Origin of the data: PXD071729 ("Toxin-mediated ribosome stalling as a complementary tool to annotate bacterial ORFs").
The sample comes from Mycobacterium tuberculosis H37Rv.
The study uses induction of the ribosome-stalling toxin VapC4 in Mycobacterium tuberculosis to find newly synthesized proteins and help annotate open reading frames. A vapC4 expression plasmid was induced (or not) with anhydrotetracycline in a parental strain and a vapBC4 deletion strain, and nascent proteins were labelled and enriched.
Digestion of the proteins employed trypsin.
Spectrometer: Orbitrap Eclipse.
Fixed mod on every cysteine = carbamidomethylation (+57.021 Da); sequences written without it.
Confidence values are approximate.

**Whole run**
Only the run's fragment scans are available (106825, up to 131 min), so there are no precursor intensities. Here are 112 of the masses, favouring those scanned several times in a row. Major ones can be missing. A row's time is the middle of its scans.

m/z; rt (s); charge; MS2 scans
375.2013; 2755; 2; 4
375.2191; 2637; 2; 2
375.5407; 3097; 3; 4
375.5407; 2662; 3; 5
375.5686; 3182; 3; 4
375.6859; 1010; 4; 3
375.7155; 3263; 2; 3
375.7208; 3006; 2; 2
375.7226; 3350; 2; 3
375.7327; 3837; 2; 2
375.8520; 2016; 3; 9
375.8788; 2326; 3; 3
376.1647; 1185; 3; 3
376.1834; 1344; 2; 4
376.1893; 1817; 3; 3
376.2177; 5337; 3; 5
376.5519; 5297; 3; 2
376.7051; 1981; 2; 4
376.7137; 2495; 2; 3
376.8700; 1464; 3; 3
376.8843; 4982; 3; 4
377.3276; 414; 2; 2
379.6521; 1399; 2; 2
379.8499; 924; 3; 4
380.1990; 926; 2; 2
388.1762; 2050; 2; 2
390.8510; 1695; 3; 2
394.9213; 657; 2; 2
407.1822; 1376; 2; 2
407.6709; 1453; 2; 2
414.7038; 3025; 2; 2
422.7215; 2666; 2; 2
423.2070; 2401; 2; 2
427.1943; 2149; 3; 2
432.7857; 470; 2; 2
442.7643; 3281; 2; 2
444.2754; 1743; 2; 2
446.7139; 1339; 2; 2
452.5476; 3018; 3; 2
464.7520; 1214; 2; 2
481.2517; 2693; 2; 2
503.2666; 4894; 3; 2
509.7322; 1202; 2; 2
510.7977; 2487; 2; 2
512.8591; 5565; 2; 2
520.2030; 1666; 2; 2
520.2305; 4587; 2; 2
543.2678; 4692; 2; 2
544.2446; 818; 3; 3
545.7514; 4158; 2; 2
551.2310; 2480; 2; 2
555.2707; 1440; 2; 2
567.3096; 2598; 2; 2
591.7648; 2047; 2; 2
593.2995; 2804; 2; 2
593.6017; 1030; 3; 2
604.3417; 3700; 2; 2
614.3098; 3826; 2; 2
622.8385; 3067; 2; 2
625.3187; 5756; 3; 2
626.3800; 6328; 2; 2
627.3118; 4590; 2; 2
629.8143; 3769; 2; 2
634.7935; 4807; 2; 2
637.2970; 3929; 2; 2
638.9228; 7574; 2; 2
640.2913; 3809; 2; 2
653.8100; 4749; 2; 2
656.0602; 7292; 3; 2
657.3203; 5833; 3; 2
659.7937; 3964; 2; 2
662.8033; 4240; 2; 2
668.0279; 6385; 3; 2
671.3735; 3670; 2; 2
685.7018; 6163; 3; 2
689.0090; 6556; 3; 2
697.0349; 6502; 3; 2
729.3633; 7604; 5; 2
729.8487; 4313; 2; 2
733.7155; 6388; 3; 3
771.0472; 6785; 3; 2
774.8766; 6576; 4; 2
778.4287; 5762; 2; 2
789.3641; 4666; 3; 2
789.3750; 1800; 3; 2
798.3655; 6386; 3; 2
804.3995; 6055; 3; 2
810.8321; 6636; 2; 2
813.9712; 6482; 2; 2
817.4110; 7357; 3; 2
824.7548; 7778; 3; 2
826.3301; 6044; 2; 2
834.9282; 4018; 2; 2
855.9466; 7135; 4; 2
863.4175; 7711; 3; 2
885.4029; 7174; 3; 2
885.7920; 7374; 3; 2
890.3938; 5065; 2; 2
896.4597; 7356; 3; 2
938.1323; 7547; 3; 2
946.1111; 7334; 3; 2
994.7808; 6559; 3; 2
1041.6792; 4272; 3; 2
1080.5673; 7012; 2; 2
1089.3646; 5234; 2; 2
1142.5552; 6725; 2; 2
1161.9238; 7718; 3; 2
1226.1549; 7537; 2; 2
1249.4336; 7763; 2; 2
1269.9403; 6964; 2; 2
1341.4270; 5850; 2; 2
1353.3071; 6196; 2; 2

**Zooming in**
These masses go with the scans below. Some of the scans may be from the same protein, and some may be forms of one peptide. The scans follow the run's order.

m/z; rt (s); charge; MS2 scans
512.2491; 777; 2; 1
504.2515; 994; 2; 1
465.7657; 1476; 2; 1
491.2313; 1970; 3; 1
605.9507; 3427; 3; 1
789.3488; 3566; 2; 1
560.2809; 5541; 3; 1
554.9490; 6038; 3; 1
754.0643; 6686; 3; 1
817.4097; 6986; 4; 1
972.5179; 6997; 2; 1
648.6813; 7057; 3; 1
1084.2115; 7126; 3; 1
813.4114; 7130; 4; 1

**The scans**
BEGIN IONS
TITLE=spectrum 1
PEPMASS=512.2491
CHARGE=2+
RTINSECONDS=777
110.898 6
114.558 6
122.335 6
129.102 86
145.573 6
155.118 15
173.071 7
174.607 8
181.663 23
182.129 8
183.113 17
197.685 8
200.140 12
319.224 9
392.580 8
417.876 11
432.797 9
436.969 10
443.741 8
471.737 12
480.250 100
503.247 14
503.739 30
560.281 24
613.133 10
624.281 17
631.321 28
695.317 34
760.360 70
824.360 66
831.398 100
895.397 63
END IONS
Ion assignments:
y5+	624.281
y6+	695.317
y7+	824.360
y8+	895.397
b2+	200.140
y5-CH4SO+	560.281
y6-CH4SO+	631.321
y7-CH4SO+	760.360
y8-CH4SO+	831.398
b2-H2O+	182.129
b2-NH3+	183.113
parent-CH4SO++	480.250
parent-H2O++	503.247
parent-NH3++	503.739
Match: KAEASM(+15.99)SQR
Chance of being right: 0.99
Source protein: Fructose-bisphosphate aldolase (fba, P9WQA3)

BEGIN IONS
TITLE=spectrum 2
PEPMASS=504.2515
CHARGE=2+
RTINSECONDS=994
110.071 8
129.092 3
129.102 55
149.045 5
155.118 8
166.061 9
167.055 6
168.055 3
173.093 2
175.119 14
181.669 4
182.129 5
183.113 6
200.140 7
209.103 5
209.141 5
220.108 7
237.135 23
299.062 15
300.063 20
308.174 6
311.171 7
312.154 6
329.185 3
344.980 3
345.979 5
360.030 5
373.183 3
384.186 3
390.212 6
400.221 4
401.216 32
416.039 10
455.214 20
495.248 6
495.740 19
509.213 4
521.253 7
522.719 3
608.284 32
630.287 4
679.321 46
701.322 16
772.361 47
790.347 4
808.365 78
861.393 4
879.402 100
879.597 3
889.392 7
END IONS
Relative to scan 1, this peptide measures about 16.00 Da lighter. Recurring here: that scan's b2+. Moved by the same mass: scan 1's y5+ to 608.284, y6+ to 679.321, y7+ to 808.365, y8+ to 879.402.
Ion assignments:
y1+	175.119
y3+	390.212
y4+	521.253
y5+	608.284
y6+	679.321
y7+	808.365
y8+	879.402
b2+	200.140
b3+	329.185
b4+	400.221
y3-NH3+	373.183
y7-H2O+	790.347
y8-H2O+	861.393
b2-H2O+	182.129
b2-NH3+	183.113
b3-H2O+	311.171
b3-NH3+	312.154
parent-H2O++	495.248
parent-NH3++	495.740
Match: KAEASMSQR
Chance of being right: 0.99
Source protein: Fructose-bisphosphate aldolase (fba, P9WQA3)

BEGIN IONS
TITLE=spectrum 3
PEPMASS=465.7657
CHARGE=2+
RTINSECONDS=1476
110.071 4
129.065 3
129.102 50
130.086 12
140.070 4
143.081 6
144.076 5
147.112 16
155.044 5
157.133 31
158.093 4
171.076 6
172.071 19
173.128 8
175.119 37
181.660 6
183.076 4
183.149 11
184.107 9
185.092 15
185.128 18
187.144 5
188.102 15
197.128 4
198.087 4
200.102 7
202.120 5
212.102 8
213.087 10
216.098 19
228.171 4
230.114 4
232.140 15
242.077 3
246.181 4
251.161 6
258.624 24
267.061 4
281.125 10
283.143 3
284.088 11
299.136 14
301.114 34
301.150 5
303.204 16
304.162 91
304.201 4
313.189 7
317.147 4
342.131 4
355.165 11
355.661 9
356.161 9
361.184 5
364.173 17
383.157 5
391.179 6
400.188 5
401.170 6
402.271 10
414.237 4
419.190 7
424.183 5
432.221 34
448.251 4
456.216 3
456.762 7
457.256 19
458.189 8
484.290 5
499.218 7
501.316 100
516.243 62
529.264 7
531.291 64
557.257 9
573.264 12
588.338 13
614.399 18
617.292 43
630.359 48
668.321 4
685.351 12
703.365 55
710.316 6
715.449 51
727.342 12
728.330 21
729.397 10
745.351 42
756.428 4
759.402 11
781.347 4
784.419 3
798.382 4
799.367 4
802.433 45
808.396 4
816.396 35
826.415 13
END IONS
Ion assignments:
y1+	147.112
y2+	246.181
y3+	303.204
y4+	402.271
y6+	588.338
y7+	703.365
y8+	802.433
b2+	228.171
b5+	529.264
b7+	685.351
b8+	784.419
y1-H2O+	129.102
y1-NH3+	130.086
b7-NH3+	668.321
a8+	756.428
parent-H2O++	456.762
parent-NH3++	457.256
Match: KVDGEVGVK
Chance of being right: 0.90
Source protein: Fructose-bisphosphate aldolase (fba, P9WQA3)

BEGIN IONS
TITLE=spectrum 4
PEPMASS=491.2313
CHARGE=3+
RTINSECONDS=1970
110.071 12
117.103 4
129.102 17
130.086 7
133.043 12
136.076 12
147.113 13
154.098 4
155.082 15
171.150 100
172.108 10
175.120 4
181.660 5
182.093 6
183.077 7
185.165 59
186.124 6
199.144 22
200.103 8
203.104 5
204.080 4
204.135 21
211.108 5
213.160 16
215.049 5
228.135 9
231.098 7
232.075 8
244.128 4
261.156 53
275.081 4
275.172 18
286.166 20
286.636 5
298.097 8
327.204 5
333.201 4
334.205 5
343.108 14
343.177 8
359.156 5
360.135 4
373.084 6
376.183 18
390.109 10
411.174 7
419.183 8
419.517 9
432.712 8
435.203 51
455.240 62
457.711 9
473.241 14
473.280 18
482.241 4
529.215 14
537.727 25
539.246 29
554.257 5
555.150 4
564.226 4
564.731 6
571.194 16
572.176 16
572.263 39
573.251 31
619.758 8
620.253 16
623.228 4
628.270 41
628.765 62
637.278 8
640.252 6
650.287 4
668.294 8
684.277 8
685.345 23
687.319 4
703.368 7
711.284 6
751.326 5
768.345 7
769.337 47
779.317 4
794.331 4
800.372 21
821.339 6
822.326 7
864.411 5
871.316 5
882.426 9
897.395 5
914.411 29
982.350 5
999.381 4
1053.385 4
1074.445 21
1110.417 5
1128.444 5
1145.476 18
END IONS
Ion assignments:
y1+	147.113
y2+	204.135
y3+	275.172
y4+	435.203
y5+	572.263
y5++	286.636
y6+	685.345
y6++	343.177
y7+	800.372
y8+	914.411
y8++	457.711
y9+	1074.445
y9++	537.727
y10+	1145.476
y10++	573.251
y11++	637.278
b2+	199.144
b3+	327.204
y1-H2O+	129.102
y1-NH3+	130.086
y2-H2O+	186.124
y8-NH3+	897.395
y9-NH3++	529.215
y10-NH3++	564.731
y11-H2O++	628.270
y11-NH3++	628.765
b7-H2O+	769.337
a2+	171.150
QA-CO internal	172.108
QA internal	200.103
AC-CO internal	204.080
VQ internal	228.135
AC internal	232.075
CN internal	275.081
HC internal	298.097
QAC internal	360.135
CND internal	390.109
imm. H	110.071
imm. C(cam)	133.043
Match: VVQACNDLHCAGK
Chance of being right: 0.99
Source protein: Fructose-bisphosphate aldolase (fba, P9WQA3)

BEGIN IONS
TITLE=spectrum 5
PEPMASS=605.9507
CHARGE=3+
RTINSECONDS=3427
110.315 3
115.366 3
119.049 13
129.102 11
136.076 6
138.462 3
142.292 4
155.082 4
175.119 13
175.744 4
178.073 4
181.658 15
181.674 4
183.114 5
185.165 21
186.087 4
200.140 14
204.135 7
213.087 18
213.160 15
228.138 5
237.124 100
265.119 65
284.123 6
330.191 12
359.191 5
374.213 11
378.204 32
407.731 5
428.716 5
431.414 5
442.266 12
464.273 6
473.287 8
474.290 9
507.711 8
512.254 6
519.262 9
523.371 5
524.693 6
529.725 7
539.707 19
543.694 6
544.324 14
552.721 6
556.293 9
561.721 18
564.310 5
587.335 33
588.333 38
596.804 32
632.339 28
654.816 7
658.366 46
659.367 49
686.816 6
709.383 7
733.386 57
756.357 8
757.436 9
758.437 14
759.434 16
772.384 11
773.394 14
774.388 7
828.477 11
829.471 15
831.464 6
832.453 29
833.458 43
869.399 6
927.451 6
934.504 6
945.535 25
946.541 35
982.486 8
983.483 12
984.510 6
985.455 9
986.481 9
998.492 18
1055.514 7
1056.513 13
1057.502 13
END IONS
Ion assignments: -
Match: unknown
Several fragments fit a peptide of similar m/z: AKIESENPDAVANVQAR/3 at m/z 604.65, with y1+ 175.119, b2+ 200.140, y3+ 374.213, b4+ 442.266, y6+ 658.366, y7+ 757.436, b7+ 772.384

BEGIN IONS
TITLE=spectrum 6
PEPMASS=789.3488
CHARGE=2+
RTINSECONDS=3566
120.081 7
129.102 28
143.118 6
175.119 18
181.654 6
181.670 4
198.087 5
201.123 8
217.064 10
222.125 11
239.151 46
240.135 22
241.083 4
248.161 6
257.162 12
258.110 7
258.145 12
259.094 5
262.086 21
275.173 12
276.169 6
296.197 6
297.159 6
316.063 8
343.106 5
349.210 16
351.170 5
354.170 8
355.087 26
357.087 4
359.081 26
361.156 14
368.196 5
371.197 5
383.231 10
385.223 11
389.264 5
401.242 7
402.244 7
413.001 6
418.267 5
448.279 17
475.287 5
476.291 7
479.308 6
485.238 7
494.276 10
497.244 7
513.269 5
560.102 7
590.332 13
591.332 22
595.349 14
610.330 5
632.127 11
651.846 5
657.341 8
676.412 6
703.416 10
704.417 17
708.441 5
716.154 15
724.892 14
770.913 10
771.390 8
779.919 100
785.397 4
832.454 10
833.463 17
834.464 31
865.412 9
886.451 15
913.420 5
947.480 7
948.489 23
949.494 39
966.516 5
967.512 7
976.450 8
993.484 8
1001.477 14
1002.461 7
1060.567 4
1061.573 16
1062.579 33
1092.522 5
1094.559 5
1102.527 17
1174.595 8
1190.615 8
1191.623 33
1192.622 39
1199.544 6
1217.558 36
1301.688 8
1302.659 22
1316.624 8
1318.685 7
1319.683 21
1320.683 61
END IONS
Ion assignments:
y1+	175.119
y2+	276.169
y4+	494.276
y5+	657.341
y6+	785.397
y7+	886.451
y8+	1001.477
y9+	1102.527
y10+	1217.558
y11+	1316.624
b2+	262.086
b3+	361.156
y10-H2O+	1199.544
b2-CH4SO+	198.087
b3-CH4SO+	297.159
imm. F	120.081
Match: M(+15.99)NVDTDTQYAFTR
Chance of being right: 0.90
Source protein: Fructose-bisphosphate aldolase (fba, P9WQA3)

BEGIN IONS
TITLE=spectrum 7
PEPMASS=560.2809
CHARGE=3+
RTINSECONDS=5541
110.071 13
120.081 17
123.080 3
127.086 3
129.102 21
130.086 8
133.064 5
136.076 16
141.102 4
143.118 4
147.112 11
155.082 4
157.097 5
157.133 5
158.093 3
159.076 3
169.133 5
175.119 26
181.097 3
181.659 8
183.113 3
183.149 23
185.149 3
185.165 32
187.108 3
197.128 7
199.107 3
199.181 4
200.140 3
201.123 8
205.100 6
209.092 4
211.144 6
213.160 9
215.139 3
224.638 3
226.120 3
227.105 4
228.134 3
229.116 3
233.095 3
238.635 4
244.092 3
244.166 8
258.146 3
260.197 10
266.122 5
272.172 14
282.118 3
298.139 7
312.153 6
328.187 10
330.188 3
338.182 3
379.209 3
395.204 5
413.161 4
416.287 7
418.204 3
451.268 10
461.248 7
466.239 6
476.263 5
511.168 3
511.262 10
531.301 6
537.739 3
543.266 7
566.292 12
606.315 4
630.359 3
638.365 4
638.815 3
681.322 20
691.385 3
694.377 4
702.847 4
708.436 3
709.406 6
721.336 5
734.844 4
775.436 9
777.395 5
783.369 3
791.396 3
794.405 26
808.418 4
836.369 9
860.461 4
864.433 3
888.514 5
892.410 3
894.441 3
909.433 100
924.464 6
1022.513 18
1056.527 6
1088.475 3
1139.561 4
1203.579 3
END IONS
Ion assignments:
y1+	147.112
y2+	260.197
y4+	416.287
y6+	694.377
y7+	808.418
y9+	1056.527
y10+	1203.579
y13++	734.844
y14++	791.396
b2+	211.144
b5+	476.263
b5++	238.635
b6++	312.153
y1-H2O+	129.102
y1-NH3+	130.086
y13-CH4SO++	702.847
a2+	183.149
imm. H	110.071
imm. F	120.081
imm. Y	136.076
Match: PIAGHM(+15.99)FTNYDGVLK
Chance of being right: 0.90
Source protein: Fructose-bisphosphate aldolase (fba, P9WQA3)

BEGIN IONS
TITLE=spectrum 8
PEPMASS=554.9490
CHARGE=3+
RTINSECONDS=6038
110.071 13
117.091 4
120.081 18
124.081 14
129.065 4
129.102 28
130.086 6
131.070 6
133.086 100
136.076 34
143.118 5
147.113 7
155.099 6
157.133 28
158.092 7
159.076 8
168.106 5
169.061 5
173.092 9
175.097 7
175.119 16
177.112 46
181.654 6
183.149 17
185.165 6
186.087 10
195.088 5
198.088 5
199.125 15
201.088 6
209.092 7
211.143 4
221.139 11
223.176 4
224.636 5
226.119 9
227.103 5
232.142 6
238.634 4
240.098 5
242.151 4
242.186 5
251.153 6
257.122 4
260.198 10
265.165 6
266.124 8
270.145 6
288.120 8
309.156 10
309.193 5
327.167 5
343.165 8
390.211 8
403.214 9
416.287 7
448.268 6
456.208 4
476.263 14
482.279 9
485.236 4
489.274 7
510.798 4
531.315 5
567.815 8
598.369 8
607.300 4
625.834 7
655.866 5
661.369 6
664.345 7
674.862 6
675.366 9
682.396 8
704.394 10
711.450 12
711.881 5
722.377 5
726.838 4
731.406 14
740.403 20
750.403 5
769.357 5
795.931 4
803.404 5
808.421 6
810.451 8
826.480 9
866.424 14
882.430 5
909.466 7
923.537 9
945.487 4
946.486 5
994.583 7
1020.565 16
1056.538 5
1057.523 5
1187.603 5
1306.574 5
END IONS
Compared with scan 7, this peptide measures about 16.00 Da lighter. Recurring here: scan 7's b2+, b5+, b5++, y1+, y2+, y4+, y7+ and y9+.
Ion assignments:
y1+	147.113
y2+	260.198
y4+	416.287
y5+	531.315
y7+	808.421
y8+	909.466
y9+	1056.538
b2+	211.143
b5+	476.263
b5++	238.634
b6+	607.300
b9++	485.236
y1-H2O+	129.102
y1-NH3+	130.086
y2-H2O+	242.186
a2+	183.149
a5+	448.268
imm. H	110.071
imm. F	120.081
imm. Y	136.076
Match: PIAGHMFTNYDGVLK
Chance of being right: 0.99
Source protein: Fructose-bisphosphate aldolase (fba, P9WQA3)

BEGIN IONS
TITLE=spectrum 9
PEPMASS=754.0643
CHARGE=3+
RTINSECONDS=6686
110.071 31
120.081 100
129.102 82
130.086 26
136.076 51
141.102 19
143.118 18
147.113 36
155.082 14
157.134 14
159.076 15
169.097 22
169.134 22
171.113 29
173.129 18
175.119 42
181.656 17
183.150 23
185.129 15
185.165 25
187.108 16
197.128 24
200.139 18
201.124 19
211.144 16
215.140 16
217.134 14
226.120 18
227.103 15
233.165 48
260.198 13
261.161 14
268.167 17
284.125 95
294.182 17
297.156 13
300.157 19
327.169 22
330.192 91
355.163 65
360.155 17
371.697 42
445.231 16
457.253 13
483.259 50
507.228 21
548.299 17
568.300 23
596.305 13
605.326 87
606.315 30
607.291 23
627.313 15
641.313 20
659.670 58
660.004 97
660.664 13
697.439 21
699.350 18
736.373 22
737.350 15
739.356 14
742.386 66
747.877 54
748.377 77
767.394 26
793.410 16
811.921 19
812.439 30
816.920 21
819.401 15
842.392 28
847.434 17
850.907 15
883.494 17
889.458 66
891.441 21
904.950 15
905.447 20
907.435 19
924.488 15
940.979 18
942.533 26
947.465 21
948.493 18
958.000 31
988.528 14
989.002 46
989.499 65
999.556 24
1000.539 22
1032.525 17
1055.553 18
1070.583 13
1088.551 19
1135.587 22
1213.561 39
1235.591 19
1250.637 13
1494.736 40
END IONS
Ion assignments:
y1+	147.113
y2+	260.198
y6+	548.299
y7+	605.326
y8+	742.386
y8++	371.697
y9+	889.458
y9++	445.231
y10+	988.528
y11+	1135.587
y11++	568.300
y12+	1250.637
y13++	699.350
y14+	1494.736
y14++	747.877
y15++	811.921
y16++	847.434
y17++	904.950
y19++	989.002
y19+++	659.670
b2+	171.113
y1-H2O+	129.102
y1-NH3+	130.086
y14-NH3++	739.356
b19-H2O++	948.493
a2+	143.118
parent-NH3+++	748.377
GLP internal	268.167
PAD internal	284.125
PADA internal	355.163
PFD internal	360.155
PADAK internal	483.259
PFDF internal	507.228
imm. H	110.071
imm. F	120.081
y19+++ M+1	660.004
y17++ M+1	905.447
y19++ M+1	989.499
Match: LGLPADAKPFDFVFHGGSGSLK
Chance of being right: 0.99
Source protein: Fructose-bisphosphate aldolase (fba, P9WQA3)

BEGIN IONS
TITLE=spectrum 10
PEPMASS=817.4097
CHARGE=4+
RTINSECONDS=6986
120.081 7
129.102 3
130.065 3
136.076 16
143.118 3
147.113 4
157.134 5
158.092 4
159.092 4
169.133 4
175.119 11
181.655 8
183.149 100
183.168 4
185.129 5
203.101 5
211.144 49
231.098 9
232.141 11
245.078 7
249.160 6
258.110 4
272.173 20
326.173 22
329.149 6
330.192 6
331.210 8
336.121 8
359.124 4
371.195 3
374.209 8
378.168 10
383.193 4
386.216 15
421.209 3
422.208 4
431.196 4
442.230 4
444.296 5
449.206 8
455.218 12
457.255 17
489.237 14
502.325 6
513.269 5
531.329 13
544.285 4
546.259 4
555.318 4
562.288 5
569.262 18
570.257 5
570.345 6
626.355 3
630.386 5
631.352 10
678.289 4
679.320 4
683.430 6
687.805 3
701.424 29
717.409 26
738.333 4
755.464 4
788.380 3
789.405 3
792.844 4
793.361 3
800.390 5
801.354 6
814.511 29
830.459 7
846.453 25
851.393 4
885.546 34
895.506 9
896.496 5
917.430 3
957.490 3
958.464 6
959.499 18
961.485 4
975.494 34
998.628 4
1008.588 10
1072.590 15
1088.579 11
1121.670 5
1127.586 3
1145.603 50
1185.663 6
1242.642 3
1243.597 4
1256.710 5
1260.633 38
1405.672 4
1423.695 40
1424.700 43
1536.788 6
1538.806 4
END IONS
Ion assignments:
y1+	147.113
y4+	502.325
y5+	630.386
y6+	701.424
y7+	814.511
y8+	885.546
y9+	998.628
b15++	801.354
y1-H2O+	129.102
b5-NH3+	422.208
b15-NH3++	792.844
imm. F	120.081
imm. W	159.092
Match: GGNPLFQSHM(+15.99)WDGSAVPIDENLAIAQELLK
Chance of being right: 0.90
Source protein: Fructose-bisphosphate aldolase (fba, P9WQA3)
Likely interfering peptide: TEFALLEM(+15.99)LIANPR/2 at m/z 817.44, with y1+ 175.119, b2+ 231.098, y2+ 272.173, b3+ 378.168, y3+ 386.216, b4+ 449.206, y4+ 457.255, b5+ 562.288, y7+ 830.459, y8+ 959.499, y9+ 1072.590, y11+ 1256.710

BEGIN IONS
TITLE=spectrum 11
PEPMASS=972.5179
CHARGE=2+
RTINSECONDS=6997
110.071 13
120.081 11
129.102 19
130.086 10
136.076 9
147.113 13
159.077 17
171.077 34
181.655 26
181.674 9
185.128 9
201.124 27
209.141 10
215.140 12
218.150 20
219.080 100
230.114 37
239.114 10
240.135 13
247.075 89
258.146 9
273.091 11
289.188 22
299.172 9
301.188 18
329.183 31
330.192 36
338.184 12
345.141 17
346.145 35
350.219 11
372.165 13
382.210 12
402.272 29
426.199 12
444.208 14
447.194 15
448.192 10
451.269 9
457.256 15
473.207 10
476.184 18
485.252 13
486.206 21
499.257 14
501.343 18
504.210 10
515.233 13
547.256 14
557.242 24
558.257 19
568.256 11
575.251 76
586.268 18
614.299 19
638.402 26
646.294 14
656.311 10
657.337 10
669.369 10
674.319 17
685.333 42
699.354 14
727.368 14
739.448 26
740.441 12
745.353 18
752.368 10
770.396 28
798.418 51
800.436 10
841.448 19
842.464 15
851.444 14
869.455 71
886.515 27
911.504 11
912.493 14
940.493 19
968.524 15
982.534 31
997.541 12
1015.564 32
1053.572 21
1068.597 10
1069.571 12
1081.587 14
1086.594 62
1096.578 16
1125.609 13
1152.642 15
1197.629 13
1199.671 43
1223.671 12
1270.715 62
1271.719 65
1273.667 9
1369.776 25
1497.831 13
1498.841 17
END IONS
Ion assignments:
y1+	147.113
y2+	218.150
y3+	289.188
y4+	402.272
y5+	501.343
y6+	638.402
y7+	739.448
y8+	886.515
y9+	1015.564
y10+	1086.594
y11+	1199.671
y12+	1270.715
y13+	1369.776
y15+	1497.831
b2+	247.075
b3+	346.145
b4+	447.194
b5+	504.210
b6+	575.251
b7+	674.319
b8+	745.353
y1-H2O+	129.102
y1-NH3+	130.086
y2-NH3+	201.124
y9-H2O+	997.541
y10-H2O+	1068.597
y10-NH3+	1069.571
b5-H2O+	486.206
b6-H2O+	557.242
b7-H2O+	656.311
a2+	219.080
a6+	547.256
TG internal	159.077
AL internal	185.128
TGA internal	230.114
TH internal	239.114
VTG-H2O internal	240.135
VTG internal	258.146
GAVA internal	299.172
VTGA internal	329.183
THV internal	338.184
HVI internal	350.219
THVI internal	451.269
FTHV internal	485.252
imm. H	110.071
imm. F	120.081
y12+ M+1	1271.719
y15+ M+1	1498.841
Match: DMVTGAVALAEFTHVIAAK
Chance of being right: 0.99
Source protein: Fructose-bisphosphate aldolase (fba, P9WQA3)

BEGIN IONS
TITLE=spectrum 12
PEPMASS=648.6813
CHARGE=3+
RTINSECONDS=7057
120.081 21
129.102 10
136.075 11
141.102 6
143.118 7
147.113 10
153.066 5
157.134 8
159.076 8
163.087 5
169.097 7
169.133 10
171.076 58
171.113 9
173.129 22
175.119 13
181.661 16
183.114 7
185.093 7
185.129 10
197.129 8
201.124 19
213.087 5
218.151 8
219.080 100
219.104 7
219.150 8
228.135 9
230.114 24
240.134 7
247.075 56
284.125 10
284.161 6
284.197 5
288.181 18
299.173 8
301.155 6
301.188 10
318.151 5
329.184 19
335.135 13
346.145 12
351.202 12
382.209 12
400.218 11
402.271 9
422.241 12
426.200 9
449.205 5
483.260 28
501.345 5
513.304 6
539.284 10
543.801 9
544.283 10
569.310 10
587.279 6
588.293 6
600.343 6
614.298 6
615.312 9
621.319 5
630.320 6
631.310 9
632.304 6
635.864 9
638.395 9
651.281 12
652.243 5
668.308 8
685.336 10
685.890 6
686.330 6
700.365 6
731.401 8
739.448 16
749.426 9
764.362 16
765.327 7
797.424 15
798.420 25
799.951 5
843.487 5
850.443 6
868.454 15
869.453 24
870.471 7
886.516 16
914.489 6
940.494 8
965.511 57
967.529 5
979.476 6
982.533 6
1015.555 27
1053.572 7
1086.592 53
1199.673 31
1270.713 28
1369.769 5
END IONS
The same neutral mass as scan 11, at another charge. Shared peaks include scan 11's y6+, y7+, y8+, y9+, y10+, y11+, y12+ and y13+.
Ion assignments:
y1+	147.113
y2+	218.151
y4+	402.271
y5+	501.345
y6+	638.395
y7+	739.448
y8+	886.516
y9+	1015.555
y10+	1086.592
y10++	543.801
y11+	1199.673
y11++	600.343
y12+	1270.713
y12++	635.864
y13+	1369.769
y15++	749.426
y16++	799.951
b2+	247.075
b3+	346.145
y1-H2O+	129.102
y2-NH3+	201.124
a2+	219.080
a3+	318.151
GAV internal	228.135
TGA internal	230.114
VAL internal	284.197
GAVA internal	299.173
VTGA internal	329.184
AEFT internal	449.205
imm. F	120.081
Match: DMVTGAVALAEFTHVIAAK
Chance of being right: 0.99
Source protein: Fructose-bisphosphate aldolase (fba, P9WQA3)

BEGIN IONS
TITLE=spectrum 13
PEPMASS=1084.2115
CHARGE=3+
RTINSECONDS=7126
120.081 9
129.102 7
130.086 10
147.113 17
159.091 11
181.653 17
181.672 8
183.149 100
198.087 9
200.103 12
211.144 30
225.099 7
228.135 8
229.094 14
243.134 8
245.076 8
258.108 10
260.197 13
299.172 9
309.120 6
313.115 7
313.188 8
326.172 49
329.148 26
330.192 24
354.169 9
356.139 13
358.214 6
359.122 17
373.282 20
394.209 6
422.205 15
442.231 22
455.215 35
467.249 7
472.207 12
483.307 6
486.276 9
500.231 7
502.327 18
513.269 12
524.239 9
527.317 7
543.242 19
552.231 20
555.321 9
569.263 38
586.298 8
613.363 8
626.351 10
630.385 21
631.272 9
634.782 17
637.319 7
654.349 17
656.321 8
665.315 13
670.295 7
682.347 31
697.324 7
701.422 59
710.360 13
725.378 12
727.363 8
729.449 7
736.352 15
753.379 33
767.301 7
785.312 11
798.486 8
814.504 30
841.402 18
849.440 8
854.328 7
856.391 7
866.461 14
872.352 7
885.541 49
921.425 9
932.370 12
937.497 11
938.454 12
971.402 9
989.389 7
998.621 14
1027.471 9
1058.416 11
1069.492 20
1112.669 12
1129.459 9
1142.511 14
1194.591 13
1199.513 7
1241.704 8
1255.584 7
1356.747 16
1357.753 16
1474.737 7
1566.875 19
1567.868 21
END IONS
Relative to scan 10, this peptide measures about 16.00 Da lighter. The peaks in common include that scan's y1+, y4+, y5+, y6+, y7+, y8+ and y9+.
Ion assignments:
y1+	147.113
y2+	260.197
y3+	373.282
y4+	502.327
y5+	630.385
y6+	701.422
y7+	814.504
y8+	885.541
y9+	998.621
y10+	1112.669
y11+	1241.704
y12+	1356.747
y14+	1566.875
b3+	229.094
b6+	586.298
b9+	938.454
b10+	1069.492
b11+	1255.584
y1-H2O+	129.102
y1-NH3+	130.086
y5-NH3+	613.363
b4-NH3+	309.120
b5-NH3+	422.205
b7-NH3+	697.324
b9-NH3+	921.425
NLA internal	299.172
IAQ internal	313.188
PID internal	326.172
AQE internal	329.148
SHM internal	356.139
PLF internal	358.214
DEN internal	359.122
IAQE internal	442.231
PIDE internal	455.215
IDEN internal	472.207
PIDENL internal	682.347
PLFQSH internal	710.360
imm. F	120.081
imm. W	159.091
y12+ M+1	1357.753
y14+ M+1	1567.868
Match: GGNPLFQSHMWDGSAVPIDENLAIAQELLK
Chance of being right: 0.99
Source protein: Fructose-bisphosphate aldolase (fba, P9WQA3)

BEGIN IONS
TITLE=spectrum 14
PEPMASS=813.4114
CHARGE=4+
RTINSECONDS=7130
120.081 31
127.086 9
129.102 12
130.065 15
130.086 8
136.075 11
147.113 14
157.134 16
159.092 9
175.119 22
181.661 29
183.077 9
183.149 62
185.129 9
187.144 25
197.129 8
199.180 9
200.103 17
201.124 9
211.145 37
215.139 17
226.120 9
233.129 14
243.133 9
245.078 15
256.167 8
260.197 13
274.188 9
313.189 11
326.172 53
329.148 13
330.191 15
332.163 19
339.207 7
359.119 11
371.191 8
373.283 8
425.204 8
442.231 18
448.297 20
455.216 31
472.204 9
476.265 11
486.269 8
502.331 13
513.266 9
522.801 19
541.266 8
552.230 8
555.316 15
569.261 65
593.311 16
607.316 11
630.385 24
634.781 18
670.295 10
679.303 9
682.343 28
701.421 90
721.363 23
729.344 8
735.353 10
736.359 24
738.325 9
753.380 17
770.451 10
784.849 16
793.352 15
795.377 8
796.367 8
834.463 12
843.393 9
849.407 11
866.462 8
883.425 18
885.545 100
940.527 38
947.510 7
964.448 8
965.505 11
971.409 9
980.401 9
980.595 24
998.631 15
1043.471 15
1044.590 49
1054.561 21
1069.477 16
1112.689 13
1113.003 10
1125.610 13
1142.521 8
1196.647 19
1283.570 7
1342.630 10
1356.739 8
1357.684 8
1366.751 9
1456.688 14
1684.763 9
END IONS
The same neutral mass as scan 13, in a different charge state and at about the same time. Shared peaks include scan 13's y3+, y4+, y5+, y6+, y8+, y9+, y10+ and y12+.
Ion assignments:
y1+	147.113
y2+	260.197
y3+	373.283
y3++	187.144
y4+	502.331
y5+	630.385
y6+	701.421
y8+	885.545
y9+	998.631
y10+	1112.689
y12+	1356.739
b10+	1069.477
b15++	793.352
b16+	1684.763
y1-H2O+	129.102
y1-NH3+	130.086
b15-NH3++	784.849
AIA internal	256.167
IAQ internal	313.189
PID internal	326.172
AQE internal	329.148
DEN internal	359.119
QEL internal	371.191
IAQE internal	442.231
PIDE internal	455.216
IDEN internal	472.204
PIDEN internal	569.261
PIDENL internal	682.343
imm. F	120.081
imm. W	159.092
Match: GGNPLFQSHMWDGSAVPIDENLAIAQELLK
Chance of being right: 0.90
Source protein: Fructose-bisphosphate aldolase (fba, P9WQA3)

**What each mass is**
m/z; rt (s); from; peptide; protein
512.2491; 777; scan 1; KAEASM(+15.99)SQR; fba
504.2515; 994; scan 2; KAEASMSQR; fba
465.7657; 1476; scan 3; KVDGEVGVK; fba
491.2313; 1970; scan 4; VVQACNDLHCAGK; fba
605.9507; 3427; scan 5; unknown; -
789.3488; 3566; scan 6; M(+15.99)NVDTDTQYAFTR; fba
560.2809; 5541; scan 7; PIAGHM(+15.99)FTNYDGVLK; fba
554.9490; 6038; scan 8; PIAGHMFTNYDGVLK; fba
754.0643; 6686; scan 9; LGLPADAKPFDFVFHGGSGSLK; fba
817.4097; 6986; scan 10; GGNPLFQSHM(+15.99)WDGSAVPIDENLAIAQELLK; fba
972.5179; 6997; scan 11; DMVTGAVALAEFTHVIAAK; fba
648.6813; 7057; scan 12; DMVTGAVALAEFTHVIAAK; fba
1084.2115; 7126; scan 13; GGNPLFQSHMWDGSAVPIDENLAIAQELLK; fba
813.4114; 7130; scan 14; GGNPLFQSHMWDGSAVPIDENLAIAQELLK; fba

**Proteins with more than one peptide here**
- Scans 1, 2, 3, 4, 6, 7, 8, 9, 10, 11, 12, 13 and 14: 8 peptides of Fructose-bisphosphate aldolase (fba, P9WQA3). These scans cover residues 67-85, 120-149, 238-259, 273-308 and 319-340 of its 344 residues.